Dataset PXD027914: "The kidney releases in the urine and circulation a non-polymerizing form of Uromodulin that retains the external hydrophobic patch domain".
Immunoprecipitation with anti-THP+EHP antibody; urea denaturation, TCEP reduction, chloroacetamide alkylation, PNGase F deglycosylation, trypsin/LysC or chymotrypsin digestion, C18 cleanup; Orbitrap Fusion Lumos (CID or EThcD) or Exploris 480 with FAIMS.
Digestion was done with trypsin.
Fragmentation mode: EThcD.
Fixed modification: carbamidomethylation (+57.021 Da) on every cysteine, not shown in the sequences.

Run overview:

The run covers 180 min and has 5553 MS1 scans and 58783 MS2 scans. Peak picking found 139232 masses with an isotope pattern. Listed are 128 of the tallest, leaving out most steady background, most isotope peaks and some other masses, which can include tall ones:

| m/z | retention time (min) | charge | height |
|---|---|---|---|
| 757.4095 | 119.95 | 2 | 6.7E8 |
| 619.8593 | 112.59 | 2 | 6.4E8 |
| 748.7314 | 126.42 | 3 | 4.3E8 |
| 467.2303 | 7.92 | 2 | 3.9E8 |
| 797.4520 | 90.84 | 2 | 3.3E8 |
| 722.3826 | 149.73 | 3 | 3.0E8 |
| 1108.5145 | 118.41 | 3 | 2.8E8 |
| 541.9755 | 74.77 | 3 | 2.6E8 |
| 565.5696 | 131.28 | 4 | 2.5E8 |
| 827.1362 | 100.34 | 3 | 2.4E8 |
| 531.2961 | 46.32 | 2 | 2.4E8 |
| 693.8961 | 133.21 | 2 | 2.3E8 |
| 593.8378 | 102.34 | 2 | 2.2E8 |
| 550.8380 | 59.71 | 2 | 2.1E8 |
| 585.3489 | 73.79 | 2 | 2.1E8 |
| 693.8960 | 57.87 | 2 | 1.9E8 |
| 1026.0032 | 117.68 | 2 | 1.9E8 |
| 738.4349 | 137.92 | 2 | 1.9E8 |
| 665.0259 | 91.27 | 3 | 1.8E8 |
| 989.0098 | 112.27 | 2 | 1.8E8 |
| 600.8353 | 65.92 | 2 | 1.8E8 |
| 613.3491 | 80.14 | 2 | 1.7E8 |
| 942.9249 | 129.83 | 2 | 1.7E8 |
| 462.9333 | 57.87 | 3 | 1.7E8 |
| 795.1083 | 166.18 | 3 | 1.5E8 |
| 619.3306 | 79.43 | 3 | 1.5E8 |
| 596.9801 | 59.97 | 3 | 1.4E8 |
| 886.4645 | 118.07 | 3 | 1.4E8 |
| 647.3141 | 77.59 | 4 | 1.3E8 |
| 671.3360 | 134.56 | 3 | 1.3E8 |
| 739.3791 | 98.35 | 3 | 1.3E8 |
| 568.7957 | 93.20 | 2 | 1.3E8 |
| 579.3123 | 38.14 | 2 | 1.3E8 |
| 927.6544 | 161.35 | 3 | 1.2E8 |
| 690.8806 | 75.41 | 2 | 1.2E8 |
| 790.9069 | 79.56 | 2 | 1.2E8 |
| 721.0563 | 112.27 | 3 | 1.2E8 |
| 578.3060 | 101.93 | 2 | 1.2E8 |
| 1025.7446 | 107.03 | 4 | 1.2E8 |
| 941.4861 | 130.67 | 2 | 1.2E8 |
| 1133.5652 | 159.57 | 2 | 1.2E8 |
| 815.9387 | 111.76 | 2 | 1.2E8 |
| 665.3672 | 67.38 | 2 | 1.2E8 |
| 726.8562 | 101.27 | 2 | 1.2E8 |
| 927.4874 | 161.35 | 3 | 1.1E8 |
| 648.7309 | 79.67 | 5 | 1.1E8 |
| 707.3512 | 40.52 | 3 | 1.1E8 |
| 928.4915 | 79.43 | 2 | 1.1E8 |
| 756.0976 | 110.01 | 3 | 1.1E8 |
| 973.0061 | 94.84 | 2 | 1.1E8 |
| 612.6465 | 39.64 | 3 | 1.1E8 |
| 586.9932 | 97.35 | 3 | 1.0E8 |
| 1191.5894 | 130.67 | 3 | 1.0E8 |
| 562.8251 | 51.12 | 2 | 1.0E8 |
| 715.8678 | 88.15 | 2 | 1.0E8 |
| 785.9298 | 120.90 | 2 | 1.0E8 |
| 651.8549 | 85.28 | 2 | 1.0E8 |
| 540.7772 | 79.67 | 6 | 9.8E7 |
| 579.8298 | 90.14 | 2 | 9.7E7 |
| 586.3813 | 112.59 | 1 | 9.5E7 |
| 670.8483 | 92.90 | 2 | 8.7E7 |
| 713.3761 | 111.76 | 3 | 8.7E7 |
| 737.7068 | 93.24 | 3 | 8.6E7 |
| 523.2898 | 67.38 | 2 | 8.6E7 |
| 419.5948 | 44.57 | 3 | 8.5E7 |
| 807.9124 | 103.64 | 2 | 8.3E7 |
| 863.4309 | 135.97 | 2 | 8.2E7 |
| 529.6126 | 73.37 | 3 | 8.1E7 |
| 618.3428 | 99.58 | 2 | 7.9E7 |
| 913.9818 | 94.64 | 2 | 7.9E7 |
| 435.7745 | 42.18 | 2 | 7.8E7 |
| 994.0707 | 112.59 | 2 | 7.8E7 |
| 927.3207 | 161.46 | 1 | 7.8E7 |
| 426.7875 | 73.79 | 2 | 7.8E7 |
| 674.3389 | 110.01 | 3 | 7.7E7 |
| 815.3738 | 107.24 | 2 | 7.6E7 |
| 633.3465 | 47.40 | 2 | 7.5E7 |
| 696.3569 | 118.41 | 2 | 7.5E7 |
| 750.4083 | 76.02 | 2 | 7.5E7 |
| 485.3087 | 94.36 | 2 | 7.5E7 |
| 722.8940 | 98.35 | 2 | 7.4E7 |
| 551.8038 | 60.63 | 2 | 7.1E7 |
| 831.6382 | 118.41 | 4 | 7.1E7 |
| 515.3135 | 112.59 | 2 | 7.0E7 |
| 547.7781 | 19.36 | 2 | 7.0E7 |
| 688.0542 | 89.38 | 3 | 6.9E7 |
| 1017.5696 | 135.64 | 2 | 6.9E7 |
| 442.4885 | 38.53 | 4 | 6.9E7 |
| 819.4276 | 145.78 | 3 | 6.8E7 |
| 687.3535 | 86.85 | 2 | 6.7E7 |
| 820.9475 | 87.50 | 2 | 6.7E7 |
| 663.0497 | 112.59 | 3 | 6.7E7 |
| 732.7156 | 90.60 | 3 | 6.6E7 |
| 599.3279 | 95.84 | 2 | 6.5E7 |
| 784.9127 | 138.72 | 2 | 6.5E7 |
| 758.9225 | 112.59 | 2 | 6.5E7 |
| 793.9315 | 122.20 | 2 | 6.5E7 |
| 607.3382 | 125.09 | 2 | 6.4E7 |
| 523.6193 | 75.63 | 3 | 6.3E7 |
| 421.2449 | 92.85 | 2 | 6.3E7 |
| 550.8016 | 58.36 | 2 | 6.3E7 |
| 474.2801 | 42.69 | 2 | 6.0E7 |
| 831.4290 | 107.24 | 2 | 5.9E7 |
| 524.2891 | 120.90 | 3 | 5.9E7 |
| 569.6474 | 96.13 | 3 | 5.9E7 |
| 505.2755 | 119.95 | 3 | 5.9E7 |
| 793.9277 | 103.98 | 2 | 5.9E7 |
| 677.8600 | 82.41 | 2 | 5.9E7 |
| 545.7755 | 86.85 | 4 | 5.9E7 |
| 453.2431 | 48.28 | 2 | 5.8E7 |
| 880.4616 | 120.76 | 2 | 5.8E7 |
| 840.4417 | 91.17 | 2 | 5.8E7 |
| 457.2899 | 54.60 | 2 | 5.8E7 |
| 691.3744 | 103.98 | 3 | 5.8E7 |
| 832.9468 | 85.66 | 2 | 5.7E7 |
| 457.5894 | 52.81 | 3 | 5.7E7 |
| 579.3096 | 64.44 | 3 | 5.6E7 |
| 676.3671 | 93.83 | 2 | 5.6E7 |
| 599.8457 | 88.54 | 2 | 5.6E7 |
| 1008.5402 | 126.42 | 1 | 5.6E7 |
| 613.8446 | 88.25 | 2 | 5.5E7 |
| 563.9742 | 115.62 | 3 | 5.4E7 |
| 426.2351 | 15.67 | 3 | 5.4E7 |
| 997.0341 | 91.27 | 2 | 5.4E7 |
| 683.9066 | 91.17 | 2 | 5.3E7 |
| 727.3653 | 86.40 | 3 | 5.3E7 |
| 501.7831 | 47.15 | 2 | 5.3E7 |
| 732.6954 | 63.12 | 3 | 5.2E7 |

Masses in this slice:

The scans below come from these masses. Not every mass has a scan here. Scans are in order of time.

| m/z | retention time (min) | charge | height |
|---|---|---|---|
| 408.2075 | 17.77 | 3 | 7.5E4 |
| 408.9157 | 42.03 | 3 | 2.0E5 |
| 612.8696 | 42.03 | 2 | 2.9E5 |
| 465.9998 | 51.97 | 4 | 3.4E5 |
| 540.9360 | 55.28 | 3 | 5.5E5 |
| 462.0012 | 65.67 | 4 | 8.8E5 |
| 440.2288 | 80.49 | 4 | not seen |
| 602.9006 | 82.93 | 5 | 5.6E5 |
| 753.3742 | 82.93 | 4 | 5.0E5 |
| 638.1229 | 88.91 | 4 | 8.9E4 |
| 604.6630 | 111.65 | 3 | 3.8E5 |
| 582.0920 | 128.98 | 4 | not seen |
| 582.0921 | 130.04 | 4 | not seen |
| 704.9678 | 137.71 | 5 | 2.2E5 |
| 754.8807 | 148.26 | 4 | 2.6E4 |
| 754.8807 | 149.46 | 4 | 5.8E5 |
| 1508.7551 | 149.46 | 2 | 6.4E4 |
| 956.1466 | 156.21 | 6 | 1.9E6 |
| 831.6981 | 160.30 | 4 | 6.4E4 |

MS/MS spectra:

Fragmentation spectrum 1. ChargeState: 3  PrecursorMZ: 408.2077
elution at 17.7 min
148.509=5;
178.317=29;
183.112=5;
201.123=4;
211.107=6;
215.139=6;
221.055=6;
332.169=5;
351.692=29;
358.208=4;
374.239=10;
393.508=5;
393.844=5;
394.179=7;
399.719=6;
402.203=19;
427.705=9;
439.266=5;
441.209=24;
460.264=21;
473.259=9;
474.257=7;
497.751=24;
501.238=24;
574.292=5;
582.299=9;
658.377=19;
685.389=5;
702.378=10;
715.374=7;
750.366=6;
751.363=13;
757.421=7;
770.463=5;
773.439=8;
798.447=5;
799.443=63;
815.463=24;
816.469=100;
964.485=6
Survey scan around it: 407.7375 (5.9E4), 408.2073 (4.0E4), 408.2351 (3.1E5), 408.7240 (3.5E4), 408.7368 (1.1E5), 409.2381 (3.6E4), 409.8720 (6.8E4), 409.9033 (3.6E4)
Top hit: EVLDNYRGEK
How sure: 99%
What each peak is: 441.209 y7^2 | 497.751 y8^2 | 402.203 parent-H2O^3 | 751.363 c6 | 473.259 z4 | 474.257 c4 | 750.366 z6 | 964.485 c8 | 211.107 b2-H2O | 332.169 y8^3 | 201.123 a2

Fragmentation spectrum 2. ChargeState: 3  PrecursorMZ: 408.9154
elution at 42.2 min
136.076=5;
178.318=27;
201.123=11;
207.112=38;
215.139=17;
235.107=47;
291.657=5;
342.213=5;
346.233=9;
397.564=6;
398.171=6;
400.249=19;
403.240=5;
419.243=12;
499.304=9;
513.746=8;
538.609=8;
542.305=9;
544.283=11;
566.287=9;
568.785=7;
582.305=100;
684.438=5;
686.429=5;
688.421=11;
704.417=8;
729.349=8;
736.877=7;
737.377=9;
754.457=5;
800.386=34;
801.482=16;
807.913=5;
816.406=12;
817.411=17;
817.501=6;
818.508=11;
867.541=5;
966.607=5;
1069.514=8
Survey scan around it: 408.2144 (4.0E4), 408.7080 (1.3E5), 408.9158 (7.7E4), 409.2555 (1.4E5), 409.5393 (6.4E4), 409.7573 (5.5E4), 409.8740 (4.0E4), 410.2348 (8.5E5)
Top hit: NINLVIKPGEK
How sure: 90%
What each peak is: 542.305 z5 | 499.304 y9^2 | 684.438 c6 | 754.457 z7 | 966.607 c9 | 867.541 z8 | 403.240 parent-NH3^3

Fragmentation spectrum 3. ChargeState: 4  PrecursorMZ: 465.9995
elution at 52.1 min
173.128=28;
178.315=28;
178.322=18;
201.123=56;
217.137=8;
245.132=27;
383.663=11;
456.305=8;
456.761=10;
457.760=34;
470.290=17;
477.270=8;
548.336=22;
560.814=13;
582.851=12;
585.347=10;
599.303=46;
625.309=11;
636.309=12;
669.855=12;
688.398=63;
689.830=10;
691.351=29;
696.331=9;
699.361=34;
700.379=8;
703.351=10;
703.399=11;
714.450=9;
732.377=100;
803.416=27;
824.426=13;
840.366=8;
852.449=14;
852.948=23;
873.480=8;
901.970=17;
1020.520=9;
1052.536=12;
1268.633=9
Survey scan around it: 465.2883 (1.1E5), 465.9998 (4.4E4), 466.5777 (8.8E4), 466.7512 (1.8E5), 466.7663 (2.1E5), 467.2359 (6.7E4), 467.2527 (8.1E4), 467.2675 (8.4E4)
Top hit: REGFEM[Oxidation]GVGRPEVIIR
How sure: 99%
What each peak is: 852.948 y15^2 | 548.336 y10^2 | 470.290 y8^2 | 852.449 c15^2 | 636.309 c5 | 383.663 b6^2 | 625.309 c11^2 | 689.830 c12^2 | 840.366 c7

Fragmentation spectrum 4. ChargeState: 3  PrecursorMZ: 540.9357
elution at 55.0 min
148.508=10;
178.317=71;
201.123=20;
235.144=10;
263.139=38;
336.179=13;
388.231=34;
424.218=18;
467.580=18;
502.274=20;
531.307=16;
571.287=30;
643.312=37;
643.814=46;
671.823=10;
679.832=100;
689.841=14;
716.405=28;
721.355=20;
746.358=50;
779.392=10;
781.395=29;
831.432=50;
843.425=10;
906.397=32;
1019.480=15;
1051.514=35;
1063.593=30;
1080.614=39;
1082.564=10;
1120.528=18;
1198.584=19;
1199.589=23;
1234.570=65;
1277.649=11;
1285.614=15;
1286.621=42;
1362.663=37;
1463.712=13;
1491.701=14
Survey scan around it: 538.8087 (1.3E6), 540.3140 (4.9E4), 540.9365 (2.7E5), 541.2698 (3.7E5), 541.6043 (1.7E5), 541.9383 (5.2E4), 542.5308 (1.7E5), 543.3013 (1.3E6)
Top hit: YVGSFYGDLTNKEK
How sure: 99%
What each peak is: 679.832 y12^2 | 1234.570 c11 | 746.358 c13^2 | 831.432 z7 | 643.814 z11^2 13C | 1286.621 z11+H | 263.139 b2 | 1362.663 c12 | 643.312 z11^2 | 1051.514 z9 | 388.231 z3 | 906.397 c8 | 571.287 c5 | 716.405 z6 | 1199.589 z10+H | 502.274 z4 | 721.355 z13^2 | 1198.584 z10 | 424.218 c4 | 1120.528 c10 | 1019.480 c9 | 1285.614 z11 | 1491.701 c13 | 336.179 c3-H | 235.144 a2 | 671.823 z12^2

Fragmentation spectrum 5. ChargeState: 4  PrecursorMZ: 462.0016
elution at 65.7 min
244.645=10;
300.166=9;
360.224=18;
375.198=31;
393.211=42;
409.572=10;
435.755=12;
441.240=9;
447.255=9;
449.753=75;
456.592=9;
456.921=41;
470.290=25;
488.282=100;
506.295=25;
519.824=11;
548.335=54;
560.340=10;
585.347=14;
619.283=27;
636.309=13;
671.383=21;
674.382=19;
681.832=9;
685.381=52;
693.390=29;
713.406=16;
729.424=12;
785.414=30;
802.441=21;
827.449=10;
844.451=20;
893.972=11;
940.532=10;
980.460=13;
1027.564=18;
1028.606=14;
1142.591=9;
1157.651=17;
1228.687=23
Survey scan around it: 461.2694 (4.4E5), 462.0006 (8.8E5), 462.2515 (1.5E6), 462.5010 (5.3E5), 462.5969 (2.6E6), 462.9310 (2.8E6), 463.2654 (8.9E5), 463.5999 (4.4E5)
Compared with scan 3, the neutral mass is about 15.99 Da lighter. Shared peaks include that scan's c5, y8^2 and y10^2. Moved by the same mass, divided by the ion's charge: that scan's c12^2 to 681.832, c15^2 to 844.451.
Top hit: REGFEMGVGRPEVIIR
How sure: 99%
What each peak is: 548.335 y10^2 | 619.283 b5 | 470.290 y8^2 | 844.451 c15^2 | 636.309 c5 | 980.460 c9 | 519.824 y9^2 | 409.572 y11^3 | 681.832 c12^2
Probably co-isolated: KVDSLNQLLEAR, charge 3, m/z 462.60; its peaks: 375.198 y3 | 488.282 y4 | 729.424 y6 | 785.414 b7

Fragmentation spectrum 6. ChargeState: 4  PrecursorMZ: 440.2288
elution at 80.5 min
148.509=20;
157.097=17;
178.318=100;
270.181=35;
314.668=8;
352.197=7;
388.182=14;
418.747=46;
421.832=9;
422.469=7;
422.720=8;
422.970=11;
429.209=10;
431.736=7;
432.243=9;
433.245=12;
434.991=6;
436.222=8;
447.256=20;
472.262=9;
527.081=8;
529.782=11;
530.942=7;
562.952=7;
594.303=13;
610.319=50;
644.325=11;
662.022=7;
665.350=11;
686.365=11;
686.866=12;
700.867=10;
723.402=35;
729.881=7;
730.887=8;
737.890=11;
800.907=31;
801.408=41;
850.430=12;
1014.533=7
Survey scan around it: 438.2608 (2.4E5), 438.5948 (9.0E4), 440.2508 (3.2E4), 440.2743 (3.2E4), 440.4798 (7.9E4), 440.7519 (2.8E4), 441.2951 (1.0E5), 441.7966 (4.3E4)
Top hit: APDSLAEQIAHHLAER
How sure: 99%
What each peak is: 801.408 c15^2 13C | 800.907 c15^2 | 388.182 c4 | 594.303 z10^2 | 686.866 z12^2 13C | 686.365 z12^2 | 644.325 c12^2 | 422.970 y15^4 13C2 | 737.890 y13^2 | 529.782 z9^2 | 700.867 c13^2 | 472.262 z4 | 422.720 y15^4 13C | 729.881 z13^2 | 422.469 y15^4 | 562.952 y15^3

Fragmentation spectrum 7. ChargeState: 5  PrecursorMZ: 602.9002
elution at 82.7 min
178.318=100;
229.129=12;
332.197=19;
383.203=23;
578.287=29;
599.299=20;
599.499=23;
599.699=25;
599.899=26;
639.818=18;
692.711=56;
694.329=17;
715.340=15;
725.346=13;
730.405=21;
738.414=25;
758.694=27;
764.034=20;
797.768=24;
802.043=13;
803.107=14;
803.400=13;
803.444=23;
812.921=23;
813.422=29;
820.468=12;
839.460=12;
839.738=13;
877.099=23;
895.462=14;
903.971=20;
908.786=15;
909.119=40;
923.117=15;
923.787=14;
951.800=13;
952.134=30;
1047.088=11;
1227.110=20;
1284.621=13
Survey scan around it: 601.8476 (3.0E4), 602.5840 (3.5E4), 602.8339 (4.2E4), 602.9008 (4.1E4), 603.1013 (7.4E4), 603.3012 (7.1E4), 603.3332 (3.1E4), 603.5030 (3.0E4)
Top hit: IDHLLETGANDVMVVKPCAGSLDDRER
How sure: 90%
What each peak is: 909.119 c25^3 13C | 952.134 c26^3 13C | 578.287 y15^3 | 813.422 c15^2 13C | 758.694 z21^3 | 599.899 parent-NH3^5 13C2 | 599.699 parent-NH3^5 13C | 738.414 c6 | 599.499 parent-NH3^5 | 812.921 c15^2 | 383.203 c3 | 877.099 z24^3 | 764.034 y21^3 | 1227.110 c23^2 | 599.299 parent-H2O^5 | 639.818 b12^2 | 694.329 z12^2 | 908.786 c25^3 | 951.800 c26^3 | 803.400 y6 | 1284.621 c24^2 | 839.460 c7

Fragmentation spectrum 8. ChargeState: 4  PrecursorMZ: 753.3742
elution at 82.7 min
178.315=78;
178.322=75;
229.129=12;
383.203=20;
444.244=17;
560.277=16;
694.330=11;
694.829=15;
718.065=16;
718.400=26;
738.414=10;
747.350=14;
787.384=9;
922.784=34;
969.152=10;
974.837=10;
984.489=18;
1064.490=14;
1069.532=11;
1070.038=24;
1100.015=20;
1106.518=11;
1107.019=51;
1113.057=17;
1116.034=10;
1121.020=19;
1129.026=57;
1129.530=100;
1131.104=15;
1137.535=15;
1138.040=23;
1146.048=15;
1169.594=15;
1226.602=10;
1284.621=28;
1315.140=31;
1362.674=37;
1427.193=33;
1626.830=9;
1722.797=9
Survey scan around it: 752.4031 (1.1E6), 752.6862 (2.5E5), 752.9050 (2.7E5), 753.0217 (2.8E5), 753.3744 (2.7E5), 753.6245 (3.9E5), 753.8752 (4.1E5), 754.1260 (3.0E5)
Same neutral mass as scan 7, in a different charge state and at about the same time. The peaks in common include scan 7's c3, c6, c24^2 and z12^2.
Top hit: IDHLLETGANDVMVVKPCAGSLDDRER
How sure: 90%
What each peak is: 1362.674 c25^2 | 922.784 z25^3 | 1427.193 c26^2 | 1315.140 z24^2 | 1284.621 c24^2 | 1070.038 c20^2 13C | 1138.040 z21^2 13C | 383.203 c3 | 444.244 z3 | 1113.057 c21^2 | 560.277 z4+H | 1137.535 z21^2 | 1169.594 c22^2 | 694.829 z12^2 13C | 1069.532 c20^2 | 694.330 z12^2 | 738.414 c6 | 787.384 z6

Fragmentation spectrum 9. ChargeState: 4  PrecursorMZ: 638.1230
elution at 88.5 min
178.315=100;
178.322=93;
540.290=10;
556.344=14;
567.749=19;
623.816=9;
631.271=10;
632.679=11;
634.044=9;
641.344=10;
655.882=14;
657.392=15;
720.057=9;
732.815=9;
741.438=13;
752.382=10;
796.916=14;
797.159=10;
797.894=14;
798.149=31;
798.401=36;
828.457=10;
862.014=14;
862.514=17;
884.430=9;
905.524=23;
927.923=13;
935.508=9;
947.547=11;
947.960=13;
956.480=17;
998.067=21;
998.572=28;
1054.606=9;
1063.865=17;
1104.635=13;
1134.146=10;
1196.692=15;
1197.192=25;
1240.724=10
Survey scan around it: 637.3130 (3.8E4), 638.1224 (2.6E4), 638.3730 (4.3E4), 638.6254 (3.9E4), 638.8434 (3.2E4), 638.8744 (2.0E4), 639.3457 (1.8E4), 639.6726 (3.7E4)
Top hit: LGPALSTGNSVILKPSEKSPLTAIR
How sure: 90%
What each peak is: 998.572 z9 | 1197.192 c24^2 13C | 905.524 c18^2 | 998.067 z19^2 | 862.514 z16^2 13C | 1196.692 c24^2 | 657.392 c7 | 556.344 c6 | 655.882 z12^2 | 862.014 z16^2 | 741.438 z7 | 1104.635 c22^2 | 947.547 z18^2 | 1240.724 c13 | 828.457 c9

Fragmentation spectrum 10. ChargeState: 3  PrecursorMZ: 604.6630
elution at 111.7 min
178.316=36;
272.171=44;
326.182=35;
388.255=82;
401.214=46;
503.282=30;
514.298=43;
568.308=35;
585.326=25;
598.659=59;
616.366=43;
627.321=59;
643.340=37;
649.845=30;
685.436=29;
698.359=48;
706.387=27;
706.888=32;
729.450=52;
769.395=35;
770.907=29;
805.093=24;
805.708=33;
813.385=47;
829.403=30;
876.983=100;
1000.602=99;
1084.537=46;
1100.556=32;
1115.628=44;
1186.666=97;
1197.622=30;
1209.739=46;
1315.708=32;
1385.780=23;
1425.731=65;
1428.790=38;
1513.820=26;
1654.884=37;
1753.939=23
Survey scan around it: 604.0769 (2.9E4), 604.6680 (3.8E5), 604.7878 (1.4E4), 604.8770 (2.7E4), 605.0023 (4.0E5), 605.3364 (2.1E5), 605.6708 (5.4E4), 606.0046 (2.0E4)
Top hit: EKIDILGLTDAEIEPR
How sure: 99%
What each peak is: 1000.602 c9 | 1186.666 c11 | 388.255 c3 | 1425.731 z13 | 627.321 z5 | 598.659 parent-H2O^3 | 729.450 c6 | 698.359 z6 | 813.385 z7 | 401.214 y3 | 1084.537 z10 | 272.171 y2 | 1115.628 c10 | 616.366 c5 | 514.298 y4 | 1428.790 c13 | 643.340 y5 | 1654.884 c15 | 1315.708 c12 | 1100.556 y10 | 706.888 b13^2 13C | 1197.622 z11 | 829.403 y7 | 649.845 b12^2 | 503.282 c4 | 770.907 b14^2 | 706.387 b13^2 | 585.326 b11^2

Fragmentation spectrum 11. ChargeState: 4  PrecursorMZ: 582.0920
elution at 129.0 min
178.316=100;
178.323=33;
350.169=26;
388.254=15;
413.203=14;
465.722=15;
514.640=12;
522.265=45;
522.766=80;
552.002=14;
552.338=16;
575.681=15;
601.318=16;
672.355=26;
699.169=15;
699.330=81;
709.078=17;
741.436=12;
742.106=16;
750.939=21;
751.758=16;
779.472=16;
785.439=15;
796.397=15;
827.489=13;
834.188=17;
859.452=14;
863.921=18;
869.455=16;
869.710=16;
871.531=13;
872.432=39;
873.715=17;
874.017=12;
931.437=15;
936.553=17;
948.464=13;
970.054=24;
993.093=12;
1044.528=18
Top hit: SLGIRPWRPALPPVLAELDPK
How sure: 45%
Alternatives: SLGLRPWRPALPPVLAELDPK 20%; SLGIRPWRPALPPVLAEIDPK 20%
Leucine and isoleucine cannot be told apart here.
What each peak is, assuming the first: 672.355 y6 | 970.054 z17^2 | 709.078 y19^3 | 552.338 b15^3 13C | 601.318 y5 | 779.472 c14^2 | 785.439 y7 | 388.254 c4 | 575.681 b16^3 | 552.002 b15^3 | 827.489 c7 | 871.531 c16^2 | 741.436 z20^3

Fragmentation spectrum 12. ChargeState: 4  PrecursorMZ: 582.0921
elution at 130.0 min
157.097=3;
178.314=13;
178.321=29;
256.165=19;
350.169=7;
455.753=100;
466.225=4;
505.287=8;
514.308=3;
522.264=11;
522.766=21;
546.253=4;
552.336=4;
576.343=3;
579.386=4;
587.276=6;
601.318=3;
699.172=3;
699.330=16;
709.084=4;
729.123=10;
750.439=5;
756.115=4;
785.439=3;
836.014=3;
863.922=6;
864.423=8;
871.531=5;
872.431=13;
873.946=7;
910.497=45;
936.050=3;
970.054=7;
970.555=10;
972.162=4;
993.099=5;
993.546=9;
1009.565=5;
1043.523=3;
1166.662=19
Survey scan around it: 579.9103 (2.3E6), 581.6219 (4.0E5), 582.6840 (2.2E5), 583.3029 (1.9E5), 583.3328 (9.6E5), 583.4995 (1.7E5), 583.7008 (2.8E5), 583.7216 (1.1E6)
Top hit: SLGIRPWRPALPPVLAELDPK
How sure: 45%
Alternatives: SLGLRPWRPALPPVLAELDPK 20%; SLGIRPWRPALPPVLAEIDPK 20%
Leucine and isoleucine cannot be told apart here.
What each peak is, assuming the first: 970.555 z17^2 13C | 970.054 z17^2 | 871.531 c16^2 | 750.439 z14^2 | 709.084 y19^3 | 785.439 y7 | 936.050 c17^2 | 836.014 c15^2 | 514.308 b14^3 | 601.318 y5 | 576.343 c10^2

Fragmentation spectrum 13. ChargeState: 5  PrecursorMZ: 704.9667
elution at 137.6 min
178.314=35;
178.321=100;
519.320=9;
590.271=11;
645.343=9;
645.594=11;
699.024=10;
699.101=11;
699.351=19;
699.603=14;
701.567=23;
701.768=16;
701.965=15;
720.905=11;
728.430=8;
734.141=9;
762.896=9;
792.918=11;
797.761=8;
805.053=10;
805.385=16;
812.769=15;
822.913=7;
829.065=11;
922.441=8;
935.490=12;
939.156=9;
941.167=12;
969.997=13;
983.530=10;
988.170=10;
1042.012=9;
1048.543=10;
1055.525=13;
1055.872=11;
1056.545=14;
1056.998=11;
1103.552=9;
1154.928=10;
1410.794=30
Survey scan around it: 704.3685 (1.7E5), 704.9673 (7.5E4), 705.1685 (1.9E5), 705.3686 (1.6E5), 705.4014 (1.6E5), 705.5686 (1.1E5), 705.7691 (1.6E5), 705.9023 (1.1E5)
Top hit: KLTNSLAPLVADAESTHGDLLDRLTADIGCTPR
How sure: 90%
What each peak is: 701.567 parent-NH3^5 | 805.385 y22^3 13C | 701.768 parent-NH3^5 13C | 701.965 parent-NH3^5 13C2 | 590.271 y5 | 1055.872 c30^3 | 720.905 c14^2 | 792.918 z14^2 | 805.053 y22^3 | 983.530 c28^3 | 1103.552 y10 | 519.320 b10^2 | 728.430 b7

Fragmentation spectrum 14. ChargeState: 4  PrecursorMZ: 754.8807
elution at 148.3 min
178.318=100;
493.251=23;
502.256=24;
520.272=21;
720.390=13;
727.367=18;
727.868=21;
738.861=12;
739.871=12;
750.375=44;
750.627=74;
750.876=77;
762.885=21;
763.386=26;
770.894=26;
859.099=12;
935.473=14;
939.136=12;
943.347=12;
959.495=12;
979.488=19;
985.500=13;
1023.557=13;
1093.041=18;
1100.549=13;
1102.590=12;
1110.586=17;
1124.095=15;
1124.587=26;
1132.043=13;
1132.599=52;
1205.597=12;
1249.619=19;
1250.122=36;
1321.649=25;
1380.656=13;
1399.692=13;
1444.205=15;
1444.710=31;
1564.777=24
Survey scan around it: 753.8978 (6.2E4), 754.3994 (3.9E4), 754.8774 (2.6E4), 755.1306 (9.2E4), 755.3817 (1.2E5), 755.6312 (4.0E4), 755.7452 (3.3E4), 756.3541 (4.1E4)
Top hit: TTGVSGNLSSVGSDTLANLM[Oxidation]TLWAEGYKK
How sure: 90%
What each peak is: 750.876 parent-NH3^4 13C | 750.627 parent-NH3^4 | 750.375 parent-H2O^4 | 1250.122 z23^2 13C | 1444.710 c28^2 13C | 763.386 z13^2 13C | 770.894 y13^2 | 1321.649 z25^2 | 1564.777 c17 | 762.885 z13^2 | 520.272 c6 | 727.868 z12^2 13C | 1249.619 z23^2 | 727.367 z12^2 | 1444.205 c28^2 | 935.473 y16^2 | 1380.656 c15 | 1100.549 y20^2 | 1399.692 z27^2 | 985.500 b11-H2O

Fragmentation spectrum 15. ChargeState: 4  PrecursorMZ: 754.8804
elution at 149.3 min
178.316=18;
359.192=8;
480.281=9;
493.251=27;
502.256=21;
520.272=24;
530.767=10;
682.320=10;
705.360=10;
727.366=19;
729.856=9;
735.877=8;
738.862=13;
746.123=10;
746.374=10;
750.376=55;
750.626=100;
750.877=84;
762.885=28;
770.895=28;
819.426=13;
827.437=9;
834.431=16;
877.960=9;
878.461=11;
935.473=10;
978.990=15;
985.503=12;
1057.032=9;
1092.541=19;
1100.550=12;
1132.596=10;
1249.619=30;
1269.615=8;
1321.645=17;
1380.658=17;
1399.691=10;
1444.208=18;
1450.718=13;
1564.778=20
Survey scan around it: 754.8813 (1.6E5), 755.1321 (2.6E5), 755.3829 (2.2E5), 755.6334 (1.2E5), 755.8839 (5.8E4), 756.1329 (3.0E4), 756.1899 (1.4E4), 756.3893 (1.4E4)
The same precursor as scan 14. The peaks in common include scan 14's y13^2, y16^2, y20^2, z12^2, z13^2, z23^2, z25^2 and z27^2.
Top hit: TTGVSGNLSSVGSDTLANLM[Oxidation]TLWAEGYKK
How sure: 90%
What each peak is: 750.626 parent-NH3^4 | 750.877 parent-NH3^4 13C | 750.376 parent-H2O^4 | 1249.619 z23^2 | 770.895 y13^2 | 762.885 z13^2 | 520.272 c6 | 1564.778 c17 | 727.366 z12^2 | 1092.541 z20^2 | 1444.208 c28^2 | 1321.645 z25^2 | 1380.658 c15 | 834.431 c9 | 978.990 y17^2 | 819.426 z14^2 | 985.503 b11-H2O | 1100.550 y20^2 | 878.461 y15^2 13C | 935.473 y16^2 | 1399.691 z27^2 | 877.960 y15^2 | 1057.032 y19^2 | 827.437 y14^2 | 480.281 z4+H | 359.192 b4

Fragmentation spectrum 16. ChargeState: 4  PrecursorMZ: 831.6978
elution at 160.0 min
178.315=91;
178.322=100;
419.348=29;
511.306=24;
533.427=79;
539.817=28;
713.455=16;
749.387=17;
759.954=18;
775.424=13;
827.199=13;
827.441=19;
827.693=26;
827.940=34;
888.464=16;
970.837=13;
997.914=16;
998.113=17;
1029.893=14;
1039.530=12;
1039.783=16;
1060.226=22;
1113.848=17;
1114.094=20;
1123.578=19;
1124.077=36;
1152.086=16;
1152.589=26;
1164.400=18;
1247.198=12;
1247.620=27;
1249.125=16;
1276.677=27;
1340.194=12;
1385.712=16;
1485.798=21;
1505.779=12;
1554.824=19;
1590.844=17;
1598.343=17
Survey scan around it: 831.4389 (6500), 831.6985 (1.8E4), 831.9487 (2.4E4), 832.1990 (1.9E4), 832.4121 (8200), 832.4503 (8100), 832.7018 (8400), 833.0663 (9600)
Top hit: QAKPAVALELGPLNVDVQNFDSLNQSPFALK
How sure: 90%
What each peak is: 1124.077 y20^2 13C | 827.940 parent-NH3^4 13C2 | 539.817 b11^2 | 827.693 parent-NH3^4 13C | 1152.589 y21^2 13C | 511.306 b10^2 | 827.441 parent-NH3^4 | 1554.824 z29^2 | 1123.578 y20^2 | 759.954 c15^2 | 1598.343 y30^2 | 888.464 z8 | 1152.086 y21^2 | 827.199 parent-H2O^4 | 1505.779 c28^2 | 1340.194 c25^2

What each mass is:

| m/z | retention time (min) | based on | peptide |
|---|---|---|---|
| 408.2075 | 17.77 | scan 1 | EVLDNYRGEK |
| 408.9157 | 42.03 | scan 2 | NINLVIKPGEK |
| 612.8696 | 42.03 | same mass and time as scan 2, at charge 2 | NINLVIKPGEK |
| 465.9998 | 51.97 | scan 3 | REGFEM[Oxidation]GVGRPEVIIR |
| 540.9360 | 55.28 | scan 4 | YVGSFYGDLTNKEK |
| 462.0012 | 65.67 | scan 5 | REGFEMGVGRPEVIIR |
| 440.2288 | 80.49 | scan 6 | APDSLAEQIAHHLAER |
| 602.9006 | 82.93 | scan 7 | IDHLLETGANDVMVVKPCAGSLDDRER |
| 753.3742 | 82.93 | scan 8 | IDHLLETGANDVMVVKPCAGSLDDRER |
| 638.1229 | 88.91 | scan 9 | LGPALSTGNSVILKPSEKSPLTAIR |
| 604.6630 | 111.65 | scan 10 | EKIDILGLTDAEIEPR |
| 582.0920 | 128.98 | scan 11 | SLGIRPWRPALPPVLAELDPK (I or L uncertain) |
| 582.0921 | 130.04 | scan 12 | SLGIRPWRPALPPVLAELDPK (I or L uncertain) |
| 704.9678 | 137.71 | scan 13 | KLTNSLAPLVADAESTHGDLLDRLTADIGCTPR |
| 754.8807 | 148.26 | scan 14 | TTGVSGNLSSVGSDTLANLM[Oxidation]TLWAEGYKK |
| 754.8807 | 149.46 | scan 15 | TTGVSGNLSSVGSDTLANLM[Oxidation]TLWAEGYKK |
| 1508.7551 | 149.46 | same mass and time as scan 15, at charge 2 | TTGVSGNLSSVGSDTLANLM[Oxidation]TLWAEGYKK |
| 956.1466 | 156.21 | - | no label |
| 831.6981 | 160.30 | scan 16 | QAKPAVALELGPLNVDVQNFDSLNQSPFALK |